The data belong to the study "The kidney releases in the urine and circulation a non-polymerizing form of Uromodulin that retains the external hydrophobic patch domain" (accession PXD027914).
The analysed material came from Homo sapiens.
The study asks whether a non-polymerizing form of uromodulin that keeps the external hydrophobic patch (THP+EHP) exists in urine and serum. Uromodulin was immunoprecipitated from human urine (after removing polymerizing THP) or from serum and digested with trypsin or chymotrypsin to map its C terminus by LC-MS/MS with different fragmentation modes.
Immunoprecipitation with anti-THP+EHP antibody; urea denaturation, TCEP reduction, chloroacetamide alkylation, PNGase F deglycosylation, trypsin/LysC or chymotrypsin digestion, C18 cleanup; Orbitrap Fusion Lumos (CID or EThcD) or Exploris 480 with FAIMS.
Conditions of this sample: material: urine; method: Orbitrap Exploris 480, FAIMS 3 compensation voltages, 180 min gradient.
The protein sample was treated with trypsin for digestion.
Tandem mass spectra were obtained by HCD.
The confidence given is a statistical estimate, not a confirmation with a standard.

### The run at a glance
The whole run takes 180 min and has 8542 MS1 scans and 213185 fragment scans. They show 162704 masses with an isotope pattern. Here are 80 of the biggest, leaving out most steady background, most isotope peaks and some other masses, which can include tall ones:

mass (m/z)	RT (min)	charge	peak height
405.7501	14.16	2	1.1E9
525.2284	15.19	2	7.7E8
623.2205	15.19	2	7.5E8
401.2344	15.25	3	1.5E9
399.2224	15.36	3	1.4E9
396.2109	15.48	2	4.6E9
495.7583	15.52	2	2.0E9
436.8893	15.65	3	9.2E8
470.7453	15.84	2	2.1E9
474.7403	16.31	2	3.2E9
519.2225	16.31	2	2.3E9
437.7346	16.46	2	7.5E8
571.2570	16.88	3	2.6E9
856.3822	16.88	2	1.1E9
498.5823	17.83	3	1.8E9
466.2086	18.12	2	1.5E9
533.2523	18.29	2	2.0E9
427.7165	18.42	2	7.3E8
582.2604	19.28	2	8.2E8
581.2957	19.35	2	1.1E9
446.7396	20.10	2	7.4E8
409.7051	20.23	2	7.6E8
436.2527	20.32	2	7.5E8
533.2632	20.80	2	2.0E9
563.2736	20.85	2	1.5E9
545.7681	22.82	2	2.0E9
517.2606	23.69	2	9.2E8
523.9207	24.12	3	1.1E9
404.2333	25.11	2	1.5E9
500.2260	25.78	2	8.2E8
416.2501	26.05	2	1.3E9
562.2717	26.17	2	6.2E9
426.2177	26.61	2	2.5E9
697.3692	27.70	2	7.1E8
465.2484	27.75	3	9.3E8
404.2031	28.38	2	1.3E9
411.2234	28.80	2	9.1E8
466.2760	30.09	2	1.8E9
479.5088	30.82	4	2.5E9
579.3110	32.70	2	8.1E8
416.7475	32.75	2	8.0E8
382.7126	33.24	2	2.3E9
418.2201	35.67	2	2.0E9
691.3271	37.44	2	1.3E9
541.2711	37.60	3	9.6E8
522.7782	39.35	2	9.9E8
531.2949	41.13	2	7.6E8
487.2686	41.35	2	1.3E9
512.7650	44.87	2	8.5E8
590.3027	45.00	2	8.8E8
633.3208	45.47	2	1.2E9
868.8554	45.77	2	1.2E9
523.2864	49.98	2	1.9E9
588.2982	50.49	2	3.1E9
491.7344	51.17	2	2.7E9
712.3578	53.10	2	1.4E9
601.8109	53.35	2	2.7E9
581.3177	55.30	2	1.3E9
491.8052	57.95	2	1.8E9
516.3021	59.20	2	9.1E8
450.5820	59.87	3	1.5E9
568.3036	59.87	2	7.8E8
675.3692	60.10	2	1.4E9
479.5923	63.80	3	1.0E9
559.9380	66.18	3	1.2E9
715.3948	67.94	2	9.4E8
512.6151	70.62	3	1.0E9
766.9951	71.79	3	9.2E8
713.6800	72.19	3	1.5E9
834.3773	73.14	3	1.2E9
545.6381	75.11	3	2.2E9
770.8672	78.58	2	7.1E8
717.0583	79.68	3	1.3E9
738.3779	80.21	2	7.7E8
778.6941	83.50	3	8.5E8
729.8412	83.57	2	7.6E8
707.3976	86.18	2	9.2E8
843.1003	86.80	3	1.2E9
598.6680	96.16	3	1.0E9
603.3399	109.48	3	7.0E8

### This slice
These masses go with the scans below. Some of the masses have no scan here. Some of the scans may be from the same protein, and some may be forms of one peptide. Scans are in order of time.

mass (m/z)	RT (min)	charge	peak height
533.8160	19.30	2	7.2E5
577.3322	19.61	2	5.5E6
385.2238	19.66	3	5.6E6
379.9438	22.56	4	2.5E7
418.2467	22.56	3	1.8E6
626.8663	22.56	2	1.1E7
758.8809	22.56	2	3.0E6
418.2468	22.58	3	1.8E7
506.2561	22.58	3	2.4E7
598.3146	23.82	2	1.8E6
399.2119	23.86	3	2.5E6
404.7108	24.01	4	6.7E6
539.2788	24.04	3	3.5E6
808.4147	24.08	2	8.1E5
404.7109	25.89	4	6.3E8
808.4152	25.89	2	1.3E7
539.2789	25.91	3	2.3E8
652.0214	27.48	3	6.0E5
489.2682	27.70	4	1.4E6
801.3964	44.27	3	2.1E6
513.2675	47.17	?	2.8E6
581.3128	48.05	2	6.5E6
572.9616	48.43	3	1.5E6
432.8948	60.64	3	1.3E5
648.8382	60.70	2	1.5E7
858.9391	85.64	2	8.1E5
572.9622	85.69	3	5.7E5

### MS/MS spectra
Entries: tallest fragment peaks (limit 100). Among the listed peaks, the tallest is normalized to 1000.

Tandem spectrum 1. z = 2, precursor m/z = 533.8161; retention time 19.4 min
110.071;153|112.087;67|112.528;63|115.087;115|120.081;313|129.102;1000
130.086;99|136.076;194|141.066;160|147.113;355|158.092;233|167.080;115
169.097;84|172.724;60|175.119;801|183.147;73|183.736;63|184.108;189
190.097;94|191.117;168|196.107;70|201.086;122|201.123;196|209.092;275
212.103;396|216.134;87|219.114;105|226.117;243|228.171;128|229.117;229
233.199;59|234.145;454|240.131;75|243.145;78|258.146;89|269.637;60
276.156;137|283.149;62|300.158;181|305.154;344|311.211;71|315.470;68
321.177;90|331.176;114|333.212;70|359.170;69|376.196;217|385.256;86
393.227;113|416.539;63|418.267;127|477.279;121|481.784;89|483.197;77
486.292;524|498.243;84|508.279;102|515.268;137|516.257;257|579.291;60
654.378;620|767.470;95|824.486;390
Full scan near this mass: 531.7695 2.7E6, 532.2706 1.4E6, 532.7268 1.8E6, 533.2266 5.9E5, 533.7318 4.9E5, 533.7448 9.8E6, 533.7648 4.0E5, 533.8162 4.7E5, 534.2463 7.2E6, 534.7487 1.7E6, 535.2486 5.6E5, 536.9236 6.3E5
Best match: NKGLPAPIEK
Certainty: secure
Identified fragments: 129.102 y1-H2O, 130.086 y1-NH3, 147.113 y1, 226.117 b2-NH3, 243.145 b2, 258.146 y2-H2O, 276.156 y2, 486.292 y4, 508.279 PAPIE internal, 654.378 y6, 767.470 y7, 824.486 y8

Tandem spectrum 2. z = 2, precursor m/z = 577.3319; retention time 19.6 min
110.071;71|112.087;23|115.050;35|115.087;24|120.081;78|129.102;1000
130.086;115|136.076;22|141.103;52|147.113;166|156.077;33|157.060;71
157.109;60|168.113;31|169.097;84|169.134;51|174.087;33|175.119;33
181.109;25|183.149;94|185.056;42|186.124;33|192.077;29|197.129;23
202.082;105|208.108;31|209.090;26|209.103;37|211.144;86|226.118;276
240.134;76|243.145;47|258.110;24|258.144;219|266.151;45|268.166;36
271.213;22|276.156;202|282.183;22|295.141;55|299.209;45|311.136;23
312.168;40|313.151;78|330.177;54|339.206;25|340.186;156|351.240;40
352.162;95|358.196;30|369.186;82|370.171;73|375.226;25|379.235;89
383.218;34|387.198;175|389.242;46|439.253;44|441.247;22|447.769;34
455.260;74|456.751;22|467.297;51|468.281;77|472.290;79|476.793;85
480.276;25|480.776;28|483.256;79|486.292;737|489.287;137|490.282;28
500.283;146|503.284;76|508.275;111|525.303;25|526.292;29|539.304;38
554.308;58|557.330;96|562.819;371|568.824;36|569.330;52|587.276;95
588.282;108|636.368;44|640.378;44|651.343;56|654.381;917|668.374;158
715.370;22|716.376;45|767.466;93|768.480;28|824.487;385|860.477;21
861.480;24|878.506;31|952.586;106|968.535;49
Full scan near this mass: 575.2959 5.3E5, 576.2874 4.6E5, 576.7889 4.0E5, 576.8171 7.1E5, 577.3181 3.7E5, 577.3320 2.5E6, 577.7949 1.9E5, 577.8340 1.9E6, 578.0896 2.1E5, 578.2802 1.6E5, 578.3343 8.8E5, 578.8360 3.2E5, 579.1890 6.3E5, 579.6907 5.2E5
Relative to scan 1, this peptide measures about 87.03 Da heavier. Shared peaks include scan 1's y1, y2, y4, y6, y7 and y8. Shifted by that mass: scan 1's b2 to 330.177 (b3 here).
Best match: SNKGLPAPIEK
Certainty: secure
Identified fragments: 129.102 y1-H2O, 130.086 y1-NH3, 141.103 PA-CO internal, 147.113 y1, 169.097 PA internal, 174.087 a2, 183.149 LP-CO internal, 185.056 b2-NH3, 186.124 KG internal, 202.082 b2, 211.144 LP internal, 243.145 NK internal, 258.144 y2-H2O, 266.151 PAP internal, 268.166 GLP internal, 276.156 y2, 282.183 LPA internal, 299.209 KGL internal, 312.168 b3-H2O, 313.151 b3-NH3, 330.177 b3, 340.186 PIE internal, 369.186 b4-H2O, 370.171 b4-NH3, 379.235 LPAP internal, 383.218 b8++, 387.198 b4, 389.242 y3, 468.281 y4-H2O, 472.290 a5, 476.793 y9++, 483.256 b5-NH3, 486.292 y4, 500.283 b5, 508.275 PAPIE internal, 525.303 y10-NH3++, 557.330 y5, 568.824 p-NH3++, 636.368 y6-H2O, 640.378 a7, 651.343 b7-NH3, 654.381 y6, 668.374 b7, 767.466 y7, 824.487 y8, 861.480 b9-NH3, 878.506 b9, 952.586 y9

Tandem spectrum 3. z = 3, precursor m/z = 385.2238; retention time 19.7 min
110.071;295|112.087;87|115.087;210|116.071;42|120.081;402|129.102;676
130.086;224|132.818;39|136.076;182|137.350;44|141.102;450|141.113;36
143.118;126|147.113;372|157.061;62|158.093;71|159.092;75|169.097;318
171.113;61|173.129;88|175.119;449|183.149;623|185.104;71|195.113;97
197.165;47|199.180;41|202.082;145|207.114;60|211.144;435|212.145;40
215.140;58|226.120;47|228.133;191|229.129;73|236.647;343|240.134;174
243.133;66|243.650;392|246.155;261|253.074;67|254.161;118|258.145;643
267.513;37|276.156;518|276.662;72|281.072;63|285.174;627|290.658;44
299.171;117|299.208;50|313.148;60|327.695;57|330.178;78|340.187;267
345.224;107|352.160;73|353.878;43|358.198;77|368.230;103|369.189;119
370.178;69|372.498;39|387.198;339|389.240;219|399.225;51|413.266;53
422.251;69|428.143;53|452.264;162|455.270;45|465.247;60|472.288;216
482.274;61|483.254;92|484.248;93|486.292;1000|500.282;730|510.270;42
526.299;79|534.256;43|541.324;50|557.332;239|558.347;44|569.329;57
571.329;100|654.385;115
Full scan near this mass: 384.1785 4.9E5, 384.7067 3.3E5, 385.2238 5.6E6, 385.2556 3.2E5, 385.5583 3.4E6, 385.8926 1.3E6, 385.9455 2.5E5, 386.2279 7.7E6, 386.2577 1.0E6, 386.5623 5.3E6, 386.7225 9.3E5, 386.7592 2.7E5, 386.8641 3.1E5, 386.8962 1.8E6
The same neutral mass as scan 2, in a different charge state and at about the same time. Recurring here: that scan's b4, b5, y1, y2, y3, y4, y5 and y6.
Best match: SNKGLPAPIEK
Certainty: secure
Identified fragments: 129.102 y1-H2O, 130.086 y1-NH3, 147.113 y1, 202.082 b2, 243.650 y4++, 258.145 y2-H2O, 276.156 y2, 290.658 b6-NH3++, 299.171 b6++, 299.208 KGL internal, 313.148 b3-NH3, 327.695 y6++, 330.178 b3, 340.187 PIE internal, 369.189 b4-H2O, 387.198 b4, 389.240 y3, 472.288 a5, 482.274 b5-H2O, 483.254 b5-NH3, 486.292 y4, 500.282 b5, 557.332 y5, 654.385 y6

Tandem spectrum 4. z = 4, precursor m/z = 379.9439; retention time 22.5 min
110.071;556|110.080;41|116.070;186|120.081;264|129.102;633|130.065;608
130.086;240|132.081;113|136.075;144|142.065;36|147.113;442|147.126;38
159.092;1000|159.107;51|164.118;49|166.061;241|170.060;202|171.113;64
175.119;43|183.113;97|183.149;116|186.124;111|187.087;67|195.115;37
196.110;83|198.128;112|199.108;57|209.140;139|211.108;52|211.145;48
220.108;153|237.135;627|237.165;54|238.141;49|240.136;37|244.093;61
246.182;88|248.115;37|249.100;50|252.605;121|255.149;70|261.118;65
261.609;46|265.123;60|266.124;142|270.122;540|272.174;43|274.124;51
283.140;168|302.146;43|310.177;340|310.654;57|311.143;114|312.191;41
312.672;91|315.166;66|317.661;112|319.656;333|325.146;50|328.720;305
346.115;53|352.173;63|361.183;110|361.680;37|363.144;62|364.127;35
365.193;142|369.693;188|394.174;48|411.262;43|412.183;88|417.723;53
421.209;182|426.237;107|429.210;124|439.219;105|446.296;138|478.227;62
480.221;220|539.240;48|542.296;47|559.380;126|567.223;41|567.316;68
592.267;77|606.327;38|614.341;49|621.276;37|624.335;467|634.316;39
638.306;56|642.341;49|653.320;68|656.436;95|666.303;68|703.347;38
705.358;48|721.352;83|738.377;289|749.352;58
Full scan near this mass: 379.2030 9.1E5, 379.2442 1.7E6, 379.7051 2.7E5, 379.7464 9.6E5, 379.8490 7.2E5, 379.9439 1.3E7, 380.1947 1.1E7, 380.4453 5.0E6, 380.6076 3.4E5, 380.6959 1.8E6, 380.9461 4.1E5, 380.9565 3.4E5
Best match: VHQDWLNGKEYK
Certainty: secure
Identified fragments: 110.071 imm(H), 129.102 y1-H2O, 130.086 y1-NH3, 136.075 imm(Y), 147.113 y1, 159.092 imm(W), 186.124 GK internal, 209.140 a2, 211.108 y3-H2O++, 237.135 b2, 244.093 QD internal, 266.124 HQ internal, 310.177 y2, 312.672 y5++, 315.166 GKE internal, 325.146 b5-NH3++, 361.183 y6-NH3++, 365.193 b3, 369.693 y6++, 417.723 y7-NH3++, 421.209 y3-H2O, 426.237 y7++, 429.210 NGKE internal, 439.219 y3, 478.227 GKEY internal, 480.221 b4, 567.316 y4, 606.327 y5-H2O, 624.335 y5, 638.306 a5, 666.303 b5, 721.352 y6-NH3, 738.377 y6

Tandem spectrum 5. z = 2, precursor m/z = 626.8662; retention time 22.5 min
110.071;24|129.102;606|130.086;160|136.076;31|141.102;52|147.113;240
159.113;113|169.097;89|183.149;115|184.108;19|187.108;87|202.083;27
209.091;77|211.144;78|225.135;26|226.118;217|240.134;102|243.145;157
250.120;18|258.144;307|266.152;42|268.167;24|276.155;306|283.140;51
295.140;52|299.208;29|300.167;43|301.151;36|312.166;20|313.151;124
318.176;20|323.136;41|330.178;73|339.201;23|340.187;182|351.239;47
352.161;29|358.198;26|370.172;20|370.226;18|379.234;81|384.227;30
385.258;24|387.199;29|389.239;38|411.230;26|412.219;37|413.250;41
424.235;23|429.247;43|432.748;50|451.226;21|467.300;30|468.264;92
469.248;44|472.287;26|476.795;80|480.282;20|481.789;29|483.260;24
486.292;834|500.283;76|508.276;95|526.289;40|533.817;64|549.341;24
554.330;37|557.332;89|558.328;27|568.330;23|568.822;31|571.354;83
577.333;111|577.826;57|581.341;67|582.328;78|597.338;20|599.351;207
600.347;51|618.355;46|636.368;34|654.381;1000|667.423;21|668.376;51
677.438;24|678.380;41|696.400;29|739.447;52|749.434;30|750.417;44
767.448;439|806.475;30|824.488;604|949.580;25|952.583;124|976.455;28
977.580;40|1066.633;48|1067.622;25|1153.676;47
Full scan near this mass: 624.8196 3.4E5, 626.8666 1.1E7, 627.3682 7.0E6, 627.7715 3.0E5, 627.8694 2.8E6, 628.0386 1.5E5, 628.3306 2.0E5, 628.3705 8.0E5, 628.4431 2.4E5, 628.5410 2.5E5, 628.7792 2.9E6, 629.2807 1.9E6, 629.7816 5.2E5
Relative to scan 3, this peptide measures about 99.07 Da heavier. The peaks in common include that scan's y1, y2, y3, y4, y5 and y6. Shifted by that mass: scan 3's b2 to 301.151 (b3 here), b3 to 429.247 (b4 here), b5 to 599.351 (b6 here).
Best match: VSNKGLPAPIEK
Certainty: secure
Identified fragments: 129.102 y1-H2O, 130.086 y1-NH3, 147.113 y1, 159.113 a2, 169.097 b2-H2O, 183.149 LP-CO internal, 187.108 b2, 202.083 SN internal, 211.144 LP internal, 243.145 NK internal, 258.144 y2-H2O, 266.152 PAP internal, 268.167 GLP internal, 276.155 y2, 283.140 b3-H2O, 299.208 KGL internal, 300.167 NKG internal, 301.151 b3, 312.166 SNK-H2O internal, 330.178 SNK internal, 339.201 GLPA internal, 340.187 PIE internal, 379.234 LPAP internal, 384.227 b8++, 387.199 SNKG internal, 389.239 y3, 412.219 b4-NH3, 413.250 NKGL internal, 424.235 b9-NH3++, 429.247 b4, 432.748 b9++, 476.795 y9++, 480.282 b10-H2O++, 486.292 y4, 508.276 PAPIE internal, 533.817 y10++, 557.332 y5, 568.330 y11-H2O++, 568.822 y11-NH3++, 571.354 a6, 577.333 y11++, 581.341 b6-H2O, 582.328 b6-NH3, 599.351 b6, 618.355 p-NH3++, 636.368 y6-H2O, 654.381 y6, 696.400 b7, 739.447 a8, 749.434 b8-H2O, 750.417 b8-NH3, 767.448 b8, 806.475 y8-H2O, 824.488 y8, 949.580 a10, 952.583 y9, 977.580 b10, 1066.633 y10

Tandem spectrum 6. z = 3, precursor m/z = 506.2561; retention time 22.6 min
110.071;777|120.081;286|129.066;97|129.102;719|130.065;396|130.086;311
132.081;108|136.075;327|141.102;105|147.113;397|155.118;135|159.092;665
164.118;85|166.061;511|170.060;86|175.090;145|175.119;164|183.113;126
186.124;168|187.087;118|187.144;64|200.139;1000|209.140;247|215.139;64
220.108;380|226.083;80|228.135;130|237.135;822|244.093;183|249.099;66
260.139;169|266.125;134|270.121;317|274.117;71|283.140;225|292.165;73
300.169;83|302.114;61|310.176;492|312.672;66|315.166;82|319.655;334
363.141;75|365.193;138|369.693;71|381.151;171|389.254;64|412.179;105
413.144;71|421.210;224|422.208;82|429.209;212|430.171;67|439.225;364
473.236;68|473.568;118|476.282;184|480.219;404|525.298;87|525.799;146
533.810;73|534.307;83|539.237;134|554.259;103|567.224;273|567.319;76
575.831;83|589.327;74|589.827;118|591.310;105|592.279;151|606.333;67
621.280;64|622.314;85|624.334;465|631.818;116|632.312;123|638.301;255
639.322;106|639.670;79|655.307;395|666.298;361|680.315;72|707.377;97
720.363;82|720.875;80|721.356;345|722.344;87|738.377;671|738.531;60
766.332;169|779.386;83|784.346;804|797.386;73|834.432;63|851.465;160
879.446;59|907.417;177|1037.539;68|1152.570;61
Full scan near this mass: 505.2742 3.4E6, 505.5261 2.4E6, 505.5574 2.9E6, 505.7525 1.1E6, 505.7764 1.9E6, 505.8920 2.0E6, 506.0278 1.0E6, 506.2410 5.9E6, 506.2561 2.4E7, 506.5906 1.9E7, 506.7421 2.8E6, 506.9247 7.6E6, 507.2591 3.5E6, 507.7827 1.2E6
Same neutral mass as scan 4, in a different charge state and at about the same time. Shared peaks include scan 4's y1, y2, y3, y4, y5, y5++, y6 and y6++.
Best match: VHQDWLNGKEYK
Certainty: secure
Identified fragments: 110.071 imm(H), 129.102 y1-H2O, 130.086 y1-NH3, 136.075 imm(Y), 147.113 y1, 159.092 imm(W), 209.140 a2, 237.135 b2, 292.165 y2-H2O, 300.169 NGK internal, 310.176 y2, 312.672 y5++, 315.166 GKE internal, 365.193 b3, 369.693 y6++, 381.151 HQD internal, 421.210 y3-H2O, 429.209 NGKE internal, 430.171 QDW internal, 439.225 y3, 473.236 y11+++, 480.219 b4, 567.319 y4, 606.333 y5-H2O, 624.334 y5, 631.818 y10-H2O++, 632.312 y10-NH3++, 638.301 a5, 666.298 b5, 720.363 y6-H2O, 721.356 y6-NH3, 738.377 y6, 779.386 b6, 834.432 y7-NH3, 851.465 y7, 1037.539 y8, 1152.570 y9

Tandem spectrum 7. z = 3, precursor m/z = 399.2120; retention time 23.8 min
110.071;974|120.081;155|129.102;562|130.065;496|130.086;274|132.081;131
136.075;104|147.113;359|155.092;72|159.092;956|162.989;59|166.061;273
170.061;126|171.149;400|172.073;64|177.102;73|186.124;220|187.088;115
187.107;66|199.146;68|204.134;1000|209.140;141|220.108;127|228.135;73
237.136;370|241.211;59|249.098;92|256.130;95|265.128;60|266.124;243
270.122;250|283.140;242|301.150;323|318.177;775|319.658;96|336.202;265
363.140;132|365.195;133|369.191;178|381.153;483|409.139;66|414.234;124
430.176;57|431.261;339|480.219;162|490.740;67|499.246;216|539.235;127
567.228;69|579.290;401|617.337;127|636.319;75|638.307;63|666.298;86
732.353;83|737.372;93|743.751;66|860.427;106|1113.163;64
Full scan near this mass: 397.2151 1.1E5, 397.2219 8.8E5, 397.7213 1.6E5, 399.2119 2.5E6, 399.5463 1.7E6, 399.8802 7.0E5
Best match: VVHQDWLNGK
Certainty: secure
Identified fragments: 110.071 imm(H), 129.102 y1-H2O, 130.086 y1-NH3, 147.113 y1, 159.092 imm(W), 171.149 a2, 172.073 NG internal, 186.124 y2-H2O, 187.107 y2-NH3, 199.146 b2, 204.134 y2, 209.140 VH-CO internal, 228.135 LN internal, 237.136 VH internal, 266.124 HQ internal, 301.150 y3-NH3, 318.177 y3, 336.202 b3, 365.195 VHQ internal, 381.153 HQD internal, 414.234 y4-NH3, 430.176 QDW internal, 431.261 y4, 480.219 VHQD internal, 499.246 y8++, 567.228 HQDW internal, 579.290 b5, 617.337 y5, 860.427 y7

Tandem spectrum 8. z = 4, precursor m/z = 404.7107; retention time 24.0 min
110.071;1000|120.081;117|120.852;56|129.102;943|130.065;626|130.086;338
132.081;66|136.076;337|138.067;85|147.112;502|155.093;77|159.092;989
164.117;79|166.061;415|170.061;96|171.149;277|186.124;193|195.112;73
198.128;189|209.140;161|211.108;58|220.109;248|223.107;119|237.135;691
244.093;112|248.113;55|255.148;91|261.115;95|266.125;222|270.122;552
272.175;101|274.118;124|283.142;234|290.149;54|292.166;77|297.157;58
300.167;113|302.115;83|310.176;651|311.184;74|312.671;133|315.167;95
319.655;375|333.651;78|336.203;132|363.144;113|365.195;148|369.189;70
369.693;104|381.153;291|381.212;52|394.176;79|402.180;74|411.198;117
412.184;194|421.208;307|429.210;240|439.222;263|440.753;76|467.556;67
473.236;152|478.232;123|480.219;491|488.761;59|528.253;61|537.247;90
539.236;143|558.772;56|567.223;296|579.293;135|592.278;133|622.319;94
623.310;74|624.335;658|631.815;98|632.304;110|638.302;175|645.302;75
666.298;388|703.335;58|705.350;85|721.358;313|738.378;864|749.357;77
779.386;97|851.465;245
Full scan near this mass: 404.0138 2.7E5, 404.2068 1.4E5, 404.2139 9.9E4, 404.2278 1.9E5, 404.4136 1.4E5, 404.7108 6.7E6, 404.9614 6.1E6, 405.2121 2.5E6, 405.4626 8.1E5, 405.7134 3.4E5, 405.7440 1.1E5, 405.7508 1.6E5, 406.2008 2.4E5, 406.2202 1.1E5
Compared with scan 4, this peptide measures about 99.07 Da heavier. Shared peaks include scan 4's y1, y2, y3, y5, y5++, y6 and y6++. Shifted by that mass: scan 4's b2 to 336.203 (b3 here), b4 to 579.293 (b5 here).
Best match: VVHQDWLNGKEYK
Certainty: secure
Identified fragments: 110.071 imm(H), 129.102 y1-H2O, 130.086 y1-NH3, 136.076 imm(Y), 147.112 y1, 159.092 imm(W), 171.149 a2, 186.124 GK internal, 209.140 VH-CO internal, 211.108 y3-H2O++, 220.109 y3++, 237.135 VH internal, 244.093 QD internal, 266.125 HQ internal, 274.118 DW-CO internal, 290.149 b5++, 292.166 y2-H2O, 297.157 GKE-H2O internal, 300.167 NGK internal, 302.115 DW internal, 310.176 y2, 312.671 y5++, 315.167 GKE internal, 336.203 b3, 365.195 VHQ internal, 369.693 y6++, 381.153 HQD internal, 421.208 y3-H2O, 429.210 NGKE internal, 439.222 y3, 473.236 y11+++, 478.232 GKEY internal, 480.219 VHQD internal, 579.293 b5, 624.335 y5, 631.815 y10-H2O++, 632.304 y10-NH3++, 721.358 y6-NH3, 738.378 y6, 851.465 y7

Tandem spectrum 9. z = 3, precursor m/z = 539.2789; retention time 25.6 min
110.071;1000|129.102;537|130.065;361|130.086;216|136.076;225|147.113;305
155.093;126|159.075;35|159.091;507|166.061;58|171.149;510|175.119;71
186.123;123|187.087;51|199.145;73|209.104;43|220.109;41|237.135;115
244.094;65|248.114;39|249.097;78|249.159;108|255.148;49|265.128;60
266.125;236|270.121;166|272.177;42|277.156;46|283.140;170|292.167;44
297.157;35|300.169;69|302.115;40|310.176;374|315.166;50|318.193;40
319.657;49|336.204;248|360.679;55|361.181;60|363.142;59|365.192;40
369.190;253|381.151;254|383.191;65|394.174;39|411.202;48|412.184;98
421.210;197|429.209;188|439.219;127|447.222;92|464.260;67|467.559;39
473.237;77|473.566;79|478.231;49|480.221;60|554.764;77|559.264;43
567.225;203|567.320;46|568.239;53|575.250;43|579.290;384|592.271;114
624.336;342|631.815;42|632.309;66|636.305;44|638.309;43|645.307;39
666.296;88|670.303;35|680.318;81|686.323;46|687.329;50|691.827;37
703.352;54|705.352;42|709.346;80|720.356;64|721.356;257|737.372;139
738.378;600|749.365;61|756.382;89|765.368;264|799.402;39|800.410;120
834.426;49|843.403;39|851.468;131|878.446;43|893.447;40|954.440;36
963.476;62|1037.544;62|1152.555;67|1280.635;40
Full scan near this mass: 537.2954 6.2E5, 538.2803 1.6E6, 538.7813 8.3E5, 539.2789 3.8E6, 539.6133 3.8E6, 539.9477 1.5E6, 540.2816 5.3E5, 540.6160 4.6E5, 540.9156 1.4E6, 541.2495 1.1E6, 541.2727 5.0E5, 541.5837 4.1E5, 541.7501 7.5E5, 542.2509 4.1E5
Same neutral mass as scan 8, in a different charge state, but 2 min later. Recurring here: scan 8's b5, y1, y2, y3, y5, y6, y7 and y11+++.
Best match: VVHQDWLNGKEYK
Certainty: secure
Identified fragments: 110.071 imm(H), 129.102 y1-H2O, 130.086 y1-NH3, 136.076 imm(Y), 147.113 y1, 159.091 imm(W), 171.149 a2, 186.123 GK internal, 199.145 b2, 237.135 VH internal, 244.094 QD internal, 266.125 HQ internal, 272.177 WL-CO internal, 292.167 y2-H2O, 297.157 GKE-H2O internal, 300.169 WL internal, 302.115 DW internal, 310.176 y2, 315.166 GKE internal, 318.193 b3-H2O, 336.204 b3, 361.181 y6-NH3++, 365.192 VHQ internal, 381.151 HQD internal, 383.191 b6++, 421.210 y3-H2O, 429.209 NGKE internal, 439.219 y3, 464.260 b4, 473.237 y11+++, 478.231 GKEY internal, 480.221 VHQD internal, 567.320 y4, 579.290 b5, 624.336 y5, 631.815 y10-H2O++, 632.309 y10-NH3++, 709.346 y11++, 721.356 y6-NH3, 737.372 a6, 738.378 y6, 765.368 b6, 834.426 y7-NH3, 851.468 y7, 878.446 b7, 1037.544 y8, 1280.635 y10

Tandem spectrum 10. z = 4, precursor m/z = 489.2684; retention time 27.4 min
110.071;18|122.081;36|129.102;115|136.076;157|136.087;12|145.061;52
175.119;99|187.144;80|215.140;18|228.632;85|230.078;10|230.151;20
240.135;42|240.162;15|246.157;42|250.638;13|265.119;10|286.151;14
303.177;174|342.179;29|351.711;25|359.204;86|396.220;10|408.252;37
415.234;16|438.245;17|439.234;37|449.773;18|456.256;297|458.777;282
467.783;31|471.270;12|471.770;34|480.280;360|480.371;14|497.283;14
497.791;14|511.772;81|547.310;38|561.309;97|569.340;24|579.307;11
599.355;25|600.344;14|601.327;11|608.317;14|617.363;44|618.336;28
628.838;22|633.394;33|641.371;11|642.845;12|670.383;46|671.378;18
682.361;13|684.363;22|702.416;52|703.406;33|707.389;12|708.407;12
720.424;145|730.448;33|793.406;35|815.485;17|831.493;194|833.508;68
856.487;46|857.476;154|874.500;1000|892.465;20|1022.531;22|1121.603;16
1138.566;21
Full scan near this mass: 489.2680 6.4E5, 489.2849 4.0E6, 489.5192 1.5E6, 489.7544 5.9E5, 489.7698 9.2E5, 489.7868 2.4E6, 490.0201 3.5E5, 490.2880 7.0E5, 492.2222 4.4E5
Best match: TKGQPREPQVYTLPPSR
Certainty: secure
Identified fragments: 136.076 imm(Y), 175.119 y1, 228.632 y4++, 230.151 b2, 342.179 y3-NH3, 359.204 y3, 415.234 b4, 438.245 y4-H2O, 439.234 y4-NH3, 456.256 y4, 511.772 b9++, 561.309 b10++, 569.340 y5, 608.317 PREPQ internal, 618.336 y16+++, 642.845 b11++, 670.383 y6, 684.363 b12-H2O++, 1022.531 b9, 1121.603 b10

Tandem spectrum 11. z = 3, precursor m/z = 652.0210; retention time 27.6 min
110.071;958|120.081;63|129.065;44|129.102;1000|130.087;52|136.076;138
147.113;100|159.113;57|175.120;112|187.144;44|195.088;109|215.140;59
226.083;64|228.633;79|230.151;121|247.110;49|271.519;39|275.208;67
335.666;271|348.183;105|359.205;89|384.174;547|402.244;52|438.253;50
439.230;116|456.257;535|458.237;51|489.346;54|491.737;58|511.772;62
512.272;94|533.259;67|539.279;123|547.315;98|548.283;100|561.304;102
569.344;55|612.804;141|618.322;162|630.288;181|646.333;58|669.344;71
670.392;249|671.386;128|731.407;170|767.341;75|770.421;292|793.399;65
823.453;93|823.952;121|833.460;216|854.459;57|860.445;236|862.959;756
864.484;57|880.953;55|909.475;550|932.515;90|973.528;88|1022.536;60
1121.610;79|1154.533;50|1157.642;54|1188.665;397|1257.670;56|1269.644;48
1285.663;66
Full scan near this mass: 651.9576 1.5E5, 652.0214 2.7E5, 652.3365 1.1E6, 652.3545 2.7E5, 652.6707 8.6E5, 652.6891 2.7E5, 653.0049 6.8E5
The same neutral mass as scan 10, at another charge and at about the same time. The peaks in common include that scan's b10, b10++, y1, y3, y4, y4++, y5 and y6.
Best match: TKGQPREPQVYTLPPSR
Certainty: secure
Identified fragments: 136.076 imm(Y), 175.120 y1, 228.633 y4++, 230.151 b2, 359.205 y3, 438.253 y4-H2O, 439.230 y4-NH3, 456.257 y4, 511.772 b9++, 561.304 b10++, 569.344 y5, 670.392 y6, 770.421 y13++, 833.460 y7, 862.959 y15++, 932.515 y8, 1022.536 b9, 1121.610 b10, 1157.642 y10, 1269.644 y11-NH3

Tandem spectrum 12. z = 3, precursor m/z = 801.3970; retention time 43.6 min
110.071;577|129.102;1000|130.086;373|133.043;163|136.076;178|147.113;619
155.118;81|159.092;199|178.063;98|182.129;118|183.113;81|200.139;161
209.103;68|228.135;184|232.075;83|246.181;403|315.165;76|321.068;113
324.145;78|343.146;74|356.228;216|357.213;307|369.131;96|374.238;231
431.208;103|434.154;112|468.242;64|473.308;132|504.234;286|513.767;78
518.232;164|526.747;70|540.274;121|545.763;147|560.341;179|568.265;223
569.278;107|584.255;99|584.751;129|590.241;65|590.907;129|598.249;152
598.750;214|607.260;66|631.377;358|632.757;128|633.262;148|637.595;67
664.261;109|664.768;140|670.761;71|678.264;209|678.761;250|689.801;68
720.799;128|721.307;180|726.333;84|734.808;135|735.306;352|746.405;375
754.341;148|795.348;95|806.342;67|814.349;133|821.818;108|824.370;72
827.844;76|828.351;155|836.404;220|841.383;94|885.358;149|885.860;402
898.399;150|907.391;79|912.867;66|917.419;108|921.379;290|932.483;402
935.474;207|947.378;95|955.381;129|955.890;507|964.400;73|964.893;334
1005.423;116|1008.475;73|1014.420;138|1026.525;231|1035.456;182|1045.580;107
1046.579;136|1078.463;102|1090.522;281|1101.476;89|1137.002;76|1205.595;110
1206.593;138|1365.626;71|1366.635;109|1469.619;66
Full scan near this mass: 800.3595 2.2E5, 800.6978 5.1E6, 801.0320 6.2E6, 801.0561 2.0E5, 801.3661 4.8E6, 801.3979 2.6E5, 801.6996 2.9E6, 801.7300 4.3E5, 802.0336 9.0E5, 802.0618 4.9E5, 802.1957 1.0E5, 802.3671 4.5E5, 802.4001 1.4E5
Best match: (+43.01)-GQPREPQVYTLPPSREEM(+15.99)TK
Certainty: outside chance
Identified fragments: 129.102 y1-H2O, 130.086 y1-NH3, 136.076 imm(Y), 147.113 y1, 468.242 b8++, 513.767 y9-CH4SO++, 545.763 y9++, 836.404 b7, 935.474 b8, 1026.525 y9-CH4SO, 1090.522 y9

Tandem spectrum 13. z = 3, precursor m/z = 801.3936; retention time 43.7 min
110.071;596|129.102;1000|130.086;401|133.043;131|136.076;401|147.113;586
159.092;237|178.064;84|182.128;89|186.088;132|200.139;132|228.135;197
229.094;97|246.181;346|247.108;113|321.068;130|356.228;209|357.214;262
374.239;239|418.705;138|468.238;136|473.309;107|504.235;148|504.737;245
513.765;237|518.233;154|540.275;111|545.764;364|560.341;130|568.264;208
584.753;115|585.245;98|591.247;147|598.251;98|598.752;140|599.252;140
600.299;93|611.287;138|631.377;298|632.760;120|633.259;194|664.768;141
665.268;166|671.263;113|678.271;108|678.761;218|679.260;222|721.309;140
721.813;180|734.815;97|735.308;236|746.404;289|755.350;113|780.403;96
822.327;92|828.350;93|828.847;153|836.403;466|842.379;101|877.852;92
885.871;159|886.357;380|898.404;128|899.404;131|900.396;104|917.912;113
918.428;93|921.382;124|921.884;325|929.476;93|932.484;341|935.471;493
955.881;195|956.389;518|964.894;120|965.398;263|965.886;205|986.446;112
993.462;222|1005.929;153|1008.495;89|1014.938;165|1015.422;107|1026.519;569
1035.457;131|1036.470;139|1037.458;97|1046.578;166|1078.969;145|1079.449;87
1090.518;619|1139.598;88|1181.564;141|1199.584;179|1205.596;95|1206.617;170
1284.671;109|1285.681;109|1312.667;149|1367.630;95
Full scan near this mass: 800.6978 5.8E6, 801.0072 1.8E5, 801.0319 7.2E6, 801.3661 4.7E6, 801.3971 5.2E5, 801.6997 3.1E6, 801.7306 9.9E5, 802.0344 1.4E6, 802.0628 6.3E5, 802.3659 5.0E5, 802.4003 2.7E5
Best match: (+43.01)-GQPREPQVYTLPPSREEM(+15.99)TK
Certainty: outside chance
Identified fragments: 129.102 y1-H2O, 130.086 y1-NH3, 136.076 imm(Y), 147.113 y1, 229.094 b2, 418.705 b7++, 468.238 b8++, 513.765 y9-CH4SO++, 545.764 y9++, 600.299 b10++, 611.287 b5, 836.403 b7, 929.476 y8-CH4SO, 935.471 b8, 993.462 y8, 1026.519 y9-CH4SO, 1090.518 y9, 1181.564 b10-H2O, 1199.584 b10, 1284.671 a11, 1285.681 a11 isotope, 1312.667 b11

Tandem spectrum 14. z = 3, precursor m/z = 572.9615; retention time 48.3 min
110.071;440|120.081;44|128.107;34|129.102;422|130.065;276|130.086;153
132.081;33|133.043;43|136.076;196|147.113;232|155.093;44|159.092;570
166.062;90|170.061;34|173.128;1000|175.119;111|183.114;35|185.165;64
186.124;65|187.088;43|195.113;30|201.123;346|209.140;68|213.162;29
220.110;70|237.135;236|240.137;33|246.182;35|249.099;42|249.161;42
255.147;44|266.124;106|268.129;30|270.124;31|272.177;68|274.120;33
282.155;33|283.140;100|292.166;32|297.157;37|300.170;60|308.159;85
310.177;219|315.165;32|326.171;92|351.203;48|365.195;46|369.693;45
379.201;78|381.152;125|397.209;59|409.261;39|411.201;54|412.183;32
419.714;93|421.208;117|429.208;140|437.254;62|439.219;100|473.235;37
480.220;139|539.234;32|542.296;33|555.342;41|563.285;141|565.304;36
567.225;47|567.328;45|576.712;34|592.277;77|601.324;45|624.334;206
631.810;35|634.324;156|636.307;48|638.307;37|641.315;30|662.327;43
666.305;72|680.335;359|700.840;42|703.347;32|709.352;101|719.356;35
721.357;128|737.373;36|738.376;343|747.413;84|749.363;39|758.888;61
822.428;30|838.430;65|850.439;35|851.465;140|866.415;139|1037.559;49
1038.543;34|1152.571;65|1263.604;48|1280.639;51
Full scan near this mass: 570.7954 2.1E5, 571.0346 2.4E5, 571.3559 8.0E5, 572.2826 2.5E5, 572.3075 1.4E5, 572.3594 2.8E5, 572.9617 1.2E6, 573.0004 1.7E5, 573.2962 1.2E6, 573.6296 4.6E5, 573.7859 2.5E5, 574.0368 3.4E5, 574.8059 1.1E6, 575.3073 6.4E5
Compared with scan 9, this peptide measures about 101.05 Da heavier. Recurring here: that scan's y3, y5, y6, y7, y8, y10, y11++ and y11+++. Moved by the same mass: that scan's b3 to 437.254 (b4 here), b4 to 565.304 (b5 here), b5 to 680.335 (b6 here), b6 to 866.415 (b7 here).
Best match: TVVHQDWLNGKEYK
Certainty: secure
Identified fragments: 110.071 imm(H), 129.102 y1-H2O, 130.086 y1-NH3, 136.076 imm(Y), 147.113 y1, 159.092 imm(W), 173.128 a2, 183.114 b2-H2O, 186.124 GK internal, 201.123 b2, 209.140 VH-CO internal, 220.110 y3++, 237.135 VH internal, 266.124 HQ internal, 272.177 WL-CO internal, 292.166 y2-H2O, 297.157 GKE-H2O internal, 300.170 WL internal, 310.177 y2, 315.165 GKE internal, 365.195 VHQ internal, 369.693 y6++, 381.152 HQD internal, 421.208 y3-H2O, 429.208 NGKE internal, 437.254 b4, 439.219 y3, 473.235 y11+++, 480.220 VHQD internal, 565.304 b5, 624.334 y5, 631.810 y10-H2O++, 662.327 b6-H2O, 680.335 b6, 700.840 y11-NH3++, 709.352 y11++, 721.357 y6-NH3, 738.376 y6, 758.888 y12++, 851.465 y7, 866.415 b7, 1037.559 y8, 1152.571 y9, 1263.604 y10-NH3, 1280.639 y10

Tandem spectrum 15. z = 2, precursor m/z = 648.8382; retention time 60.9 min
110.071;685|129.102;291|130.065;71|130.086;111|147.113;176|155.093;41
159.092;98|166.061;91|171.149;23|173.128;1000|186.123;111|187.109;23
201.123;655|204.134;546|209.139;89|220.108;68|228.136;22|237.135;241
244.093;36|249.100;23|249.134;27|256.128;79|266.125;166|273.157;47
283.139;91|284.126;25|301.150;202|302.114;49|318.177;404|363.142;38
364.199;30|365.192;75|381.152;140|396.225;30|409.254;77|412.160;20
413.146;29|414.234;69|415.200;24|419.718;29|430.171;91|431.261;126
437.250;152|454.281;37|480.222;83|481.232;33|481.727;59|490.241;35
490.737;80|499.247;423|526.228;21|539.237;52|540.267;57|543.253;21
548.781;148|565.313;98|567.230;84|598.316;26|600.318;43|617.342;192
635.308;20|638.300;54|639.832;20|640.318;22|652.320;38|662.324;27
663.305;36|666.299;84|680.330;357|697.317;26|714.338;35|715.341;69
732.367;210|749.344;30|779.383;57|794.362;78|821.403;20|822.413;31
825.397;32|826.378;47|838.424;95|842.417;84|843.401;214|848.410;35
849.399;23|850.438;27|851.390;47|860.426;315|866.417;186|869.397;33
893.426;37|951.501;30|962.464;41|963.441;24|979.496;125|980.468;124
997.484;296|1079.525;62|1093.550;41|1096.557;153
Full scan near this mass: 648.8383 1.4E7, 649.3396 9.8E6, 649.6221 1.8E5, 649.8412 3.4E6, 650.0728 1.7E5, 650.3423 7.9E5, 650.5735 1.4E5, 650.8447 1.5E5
Against scan 7, the neutral mass is about 101.05 Da heavier. Recurring here: scan 7's y1, y2, y3, y4, y5, y7 and y8++. Moved by the same mass: scan 7's b3 to 437.250 (b4 here), b5 to 680.330 (b6 here).
Best match: TVVHQDWLNGK
Certainty: secure
Identified fragments: 110.071 imm(H), 129.102 y1-H2O, 130.086 y1-NH3, 147.113 y1, 159.092 imm(W), 173.128 a2, 186.123 y2-H2O, 187.109 y2-NH3, 201.123 b2, 204.134 y2, 209.139 VH-CO internal, 228.136 LN internal, 237.135 VH internal, 244.093 QD internal, 266.125 HQ internal, 301.150 y3-NH3, 302.114 DW internal, 318.177 y3, 365.192 VHQ internal, 381.152 HQD internal, 409.254 a4, 414.234 y4-NH3, 415.200 DWL internal, 430.171 QDW internal, 431.261 y4, 437.250 b4, 480.222 VHQD internal, 490.241 y8-H2O++, 490.737 y8-NH3++, 499.247 y8++, 540.267 y9-NH3++, 543.253 QDWL internal, 548.781 y9++, 565.313 b5, 567.230 HQDW internal, 598.316 y10++, 600.318 y5-NH3, 617.342 y5, 639.832 p-H2O++, 662.324 b6-H2O, 663.305 b6-NH3, 680.330 b6, 715.341 y6-NH3, 732.367 y6, 838.424 a7, 842.417 y7-H2O, 843.401 y7-NH3, 848.410 b7-H2O, 860.426 y7, 866.417 b7, 951.501 a8, 962.464 b8-NH3, 979.496 b8, 997.484 y8, 1079.525 y9-NH3, 1093.550 b9, 1096.557 y9

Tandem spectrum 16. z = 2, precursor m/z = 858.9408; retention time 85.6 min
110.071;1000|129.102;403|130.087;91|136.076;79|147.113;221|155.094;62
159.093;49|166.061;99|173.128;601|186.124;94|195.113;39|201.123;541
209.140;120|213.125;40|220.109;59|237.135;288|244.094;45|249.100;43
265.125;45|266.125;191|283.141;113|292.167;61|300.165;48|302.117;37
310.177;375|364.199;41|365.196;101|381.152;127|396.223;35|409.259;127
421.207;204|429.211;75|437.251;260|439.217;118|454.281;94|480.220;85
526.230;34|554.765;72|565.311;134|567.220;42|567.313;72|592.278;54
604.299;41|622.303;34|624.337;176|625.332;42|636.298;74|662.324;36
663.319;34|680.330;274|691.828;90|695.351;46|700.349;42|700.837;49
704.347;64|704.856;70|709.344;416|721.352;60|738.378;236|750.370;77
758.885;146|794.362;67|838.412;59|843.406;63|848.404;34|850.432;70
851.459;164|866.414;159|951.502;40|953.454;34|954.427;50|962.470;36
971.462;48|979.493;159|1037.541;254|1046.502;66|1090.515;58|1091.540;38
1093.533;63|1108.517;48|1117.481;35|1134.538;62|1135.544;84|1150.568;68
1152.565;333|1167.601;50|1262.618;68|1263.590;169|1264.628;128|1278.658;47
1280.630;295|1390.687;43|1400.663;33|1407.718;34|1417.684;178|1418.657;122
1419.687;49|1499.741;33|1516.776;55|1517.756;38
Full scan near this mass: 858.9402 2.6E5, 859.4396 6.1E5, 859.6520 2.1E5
The same neutral mass as scan 14, at another charge, but 37 min later. The peaks in common include that scan's y5, y6, y7, y8, y9, y10, y11++ and y12++.
Best match: TVVHQDWLNGKEYK
Certainty: secure
Identified fragments: 110.071 imm(H), 129.102 y1-H2O, 130.087 y1-NH3, 136.076 imm(Y), 147.113 y1, 159.093 imm(W), 173.128 a2, 186.124 GK internal, 201.123 b2, 209.140 VH-CO internal, 237.135 VH internal, 244.094 QD internal, 266.125 HQ internal, 292.167 y2-H2O, 300.165 NGK internal, 310.177 y2, 365.196 VHQ internal, 381.152 HQD internal, 421.207 y3-H2O, 429.211 NGKE internal, 437.251 b4, 439.217 y3, 480.220 VHQD internal, 565.311 b5, 567.313 y4, 624.337 y5, 662.324 b6-H2O, 663.319 b6-NH3, 680.330 b6, 695.351 b12-H2O++, 700.349 y11-H2O++, 700.837 y11-NH3++, 704.347 b12++, 704.856 b12++ isotope, 709.344 y11++, 721.352 y6-NH3, 738.378 y6, 750.370 y12-NH3++, 758.885 y12++, 848.404 b7-H2O, 850.432 p-NH3++, 851.459 y7, 866.414 b7, 951.502 a8, 962.470 b8-NH3, 979.493 b8, 1037.541 y8, 1093.533 b9, 1134.538 y9-H2O, 1135.544 y9-NH3, 1150.568 b10, 1152.565 y9, 1262.618 y10-H2O, 1263.590 y10-NH3, 1278.658 b11, 1280.630 y10, 1390.687 b12-NH3, 1400.663 y11-NH3, 1407.718 b12, 1417.684 y11, 1499.741 y12-NH3, 1516.776 y12

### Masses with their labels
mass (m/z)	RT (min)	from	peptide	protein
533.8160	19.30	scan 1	NKGLPAPIEK	IGHG2
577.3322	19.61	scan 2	SNKGLPAPIEK	IGHG2
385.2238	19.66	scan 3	SNKGLPAPIEK	IGHG2
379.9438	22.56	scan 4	VHQDWLNGKEYK	IGHG2
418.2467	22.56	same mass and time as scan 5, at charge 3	VSNKGLPAPIEK	IGHG2
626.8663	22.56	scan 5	VSNKGLPAPIEK	IGHG2
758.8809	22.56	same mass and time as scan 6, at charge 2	VHQDWLNGKEYK	IGHG2
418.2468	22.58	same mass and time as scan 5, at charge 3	VSNKGLPAPIEK	IGHG2
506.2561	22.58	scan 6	VHQDWLNGKEYK	IGHG2
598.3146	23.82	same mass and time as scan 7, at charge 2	VVHQDWLNGK	IGHG2
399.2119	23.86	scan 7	VVHQDWLNGK	IGHG2
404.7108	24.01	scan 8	VVHQDWLNGKEYK	IGHG2
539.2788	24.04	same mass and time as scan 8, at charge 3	VVHQDWLNGKEYK	IGHG2
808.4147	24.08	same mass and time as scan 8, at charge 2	VVHQDWLNGKEYK	IGHG2
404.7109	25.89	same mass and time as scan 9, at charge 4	VVHQDWLNGKEYK	IGHG2
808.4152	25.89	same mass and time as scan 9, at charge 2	VVHQDWLNGKEYK	IGHG2
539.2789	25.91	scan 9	VVHQDWLNGKEYK	IGHG2
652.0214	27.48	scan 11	TKGQPREPQVYTLPPSR	IGHG2 (or a close relative)
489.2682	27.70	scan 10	TKGQPREPQVYTLPPSR	IGHG2 (or a close relative)
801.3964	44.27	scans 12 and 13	(+43.01)-GQPREPQVYTLPPSREEM(+15.99)TK (only a guess)	IGHG2 (or a close relative), if the peptide is right
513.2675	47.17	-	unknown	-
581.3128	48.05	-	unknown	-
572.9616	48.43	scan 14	TVVHQDWLNGKEYK	IGHG2
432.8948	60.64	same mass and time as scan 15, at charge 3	TVVHQDWLNGK	IGHG2
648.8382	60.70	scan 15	TVVHQDWLNGK	IGHG2
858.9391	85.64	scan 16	TVVHQDWLNGKEYK	IGHG2
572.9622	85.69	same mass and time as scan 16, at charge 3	TVVHQDWLNGKEYK	IGHG2

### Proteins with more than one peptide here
- Scans 1, 2, 3, 4, 5, 6, 7, 8, 9, 10, 11, 14, 15 and 16: 9 peptides of Immunoglobulin heavy constant gamma 2 (IGHG2, P01859). These scans cover residues 186-199, 202-213 and 218-234 of its 395 residues. 1 of the peptides could also come from a close relative. Scans 12 and 13 may belong here too.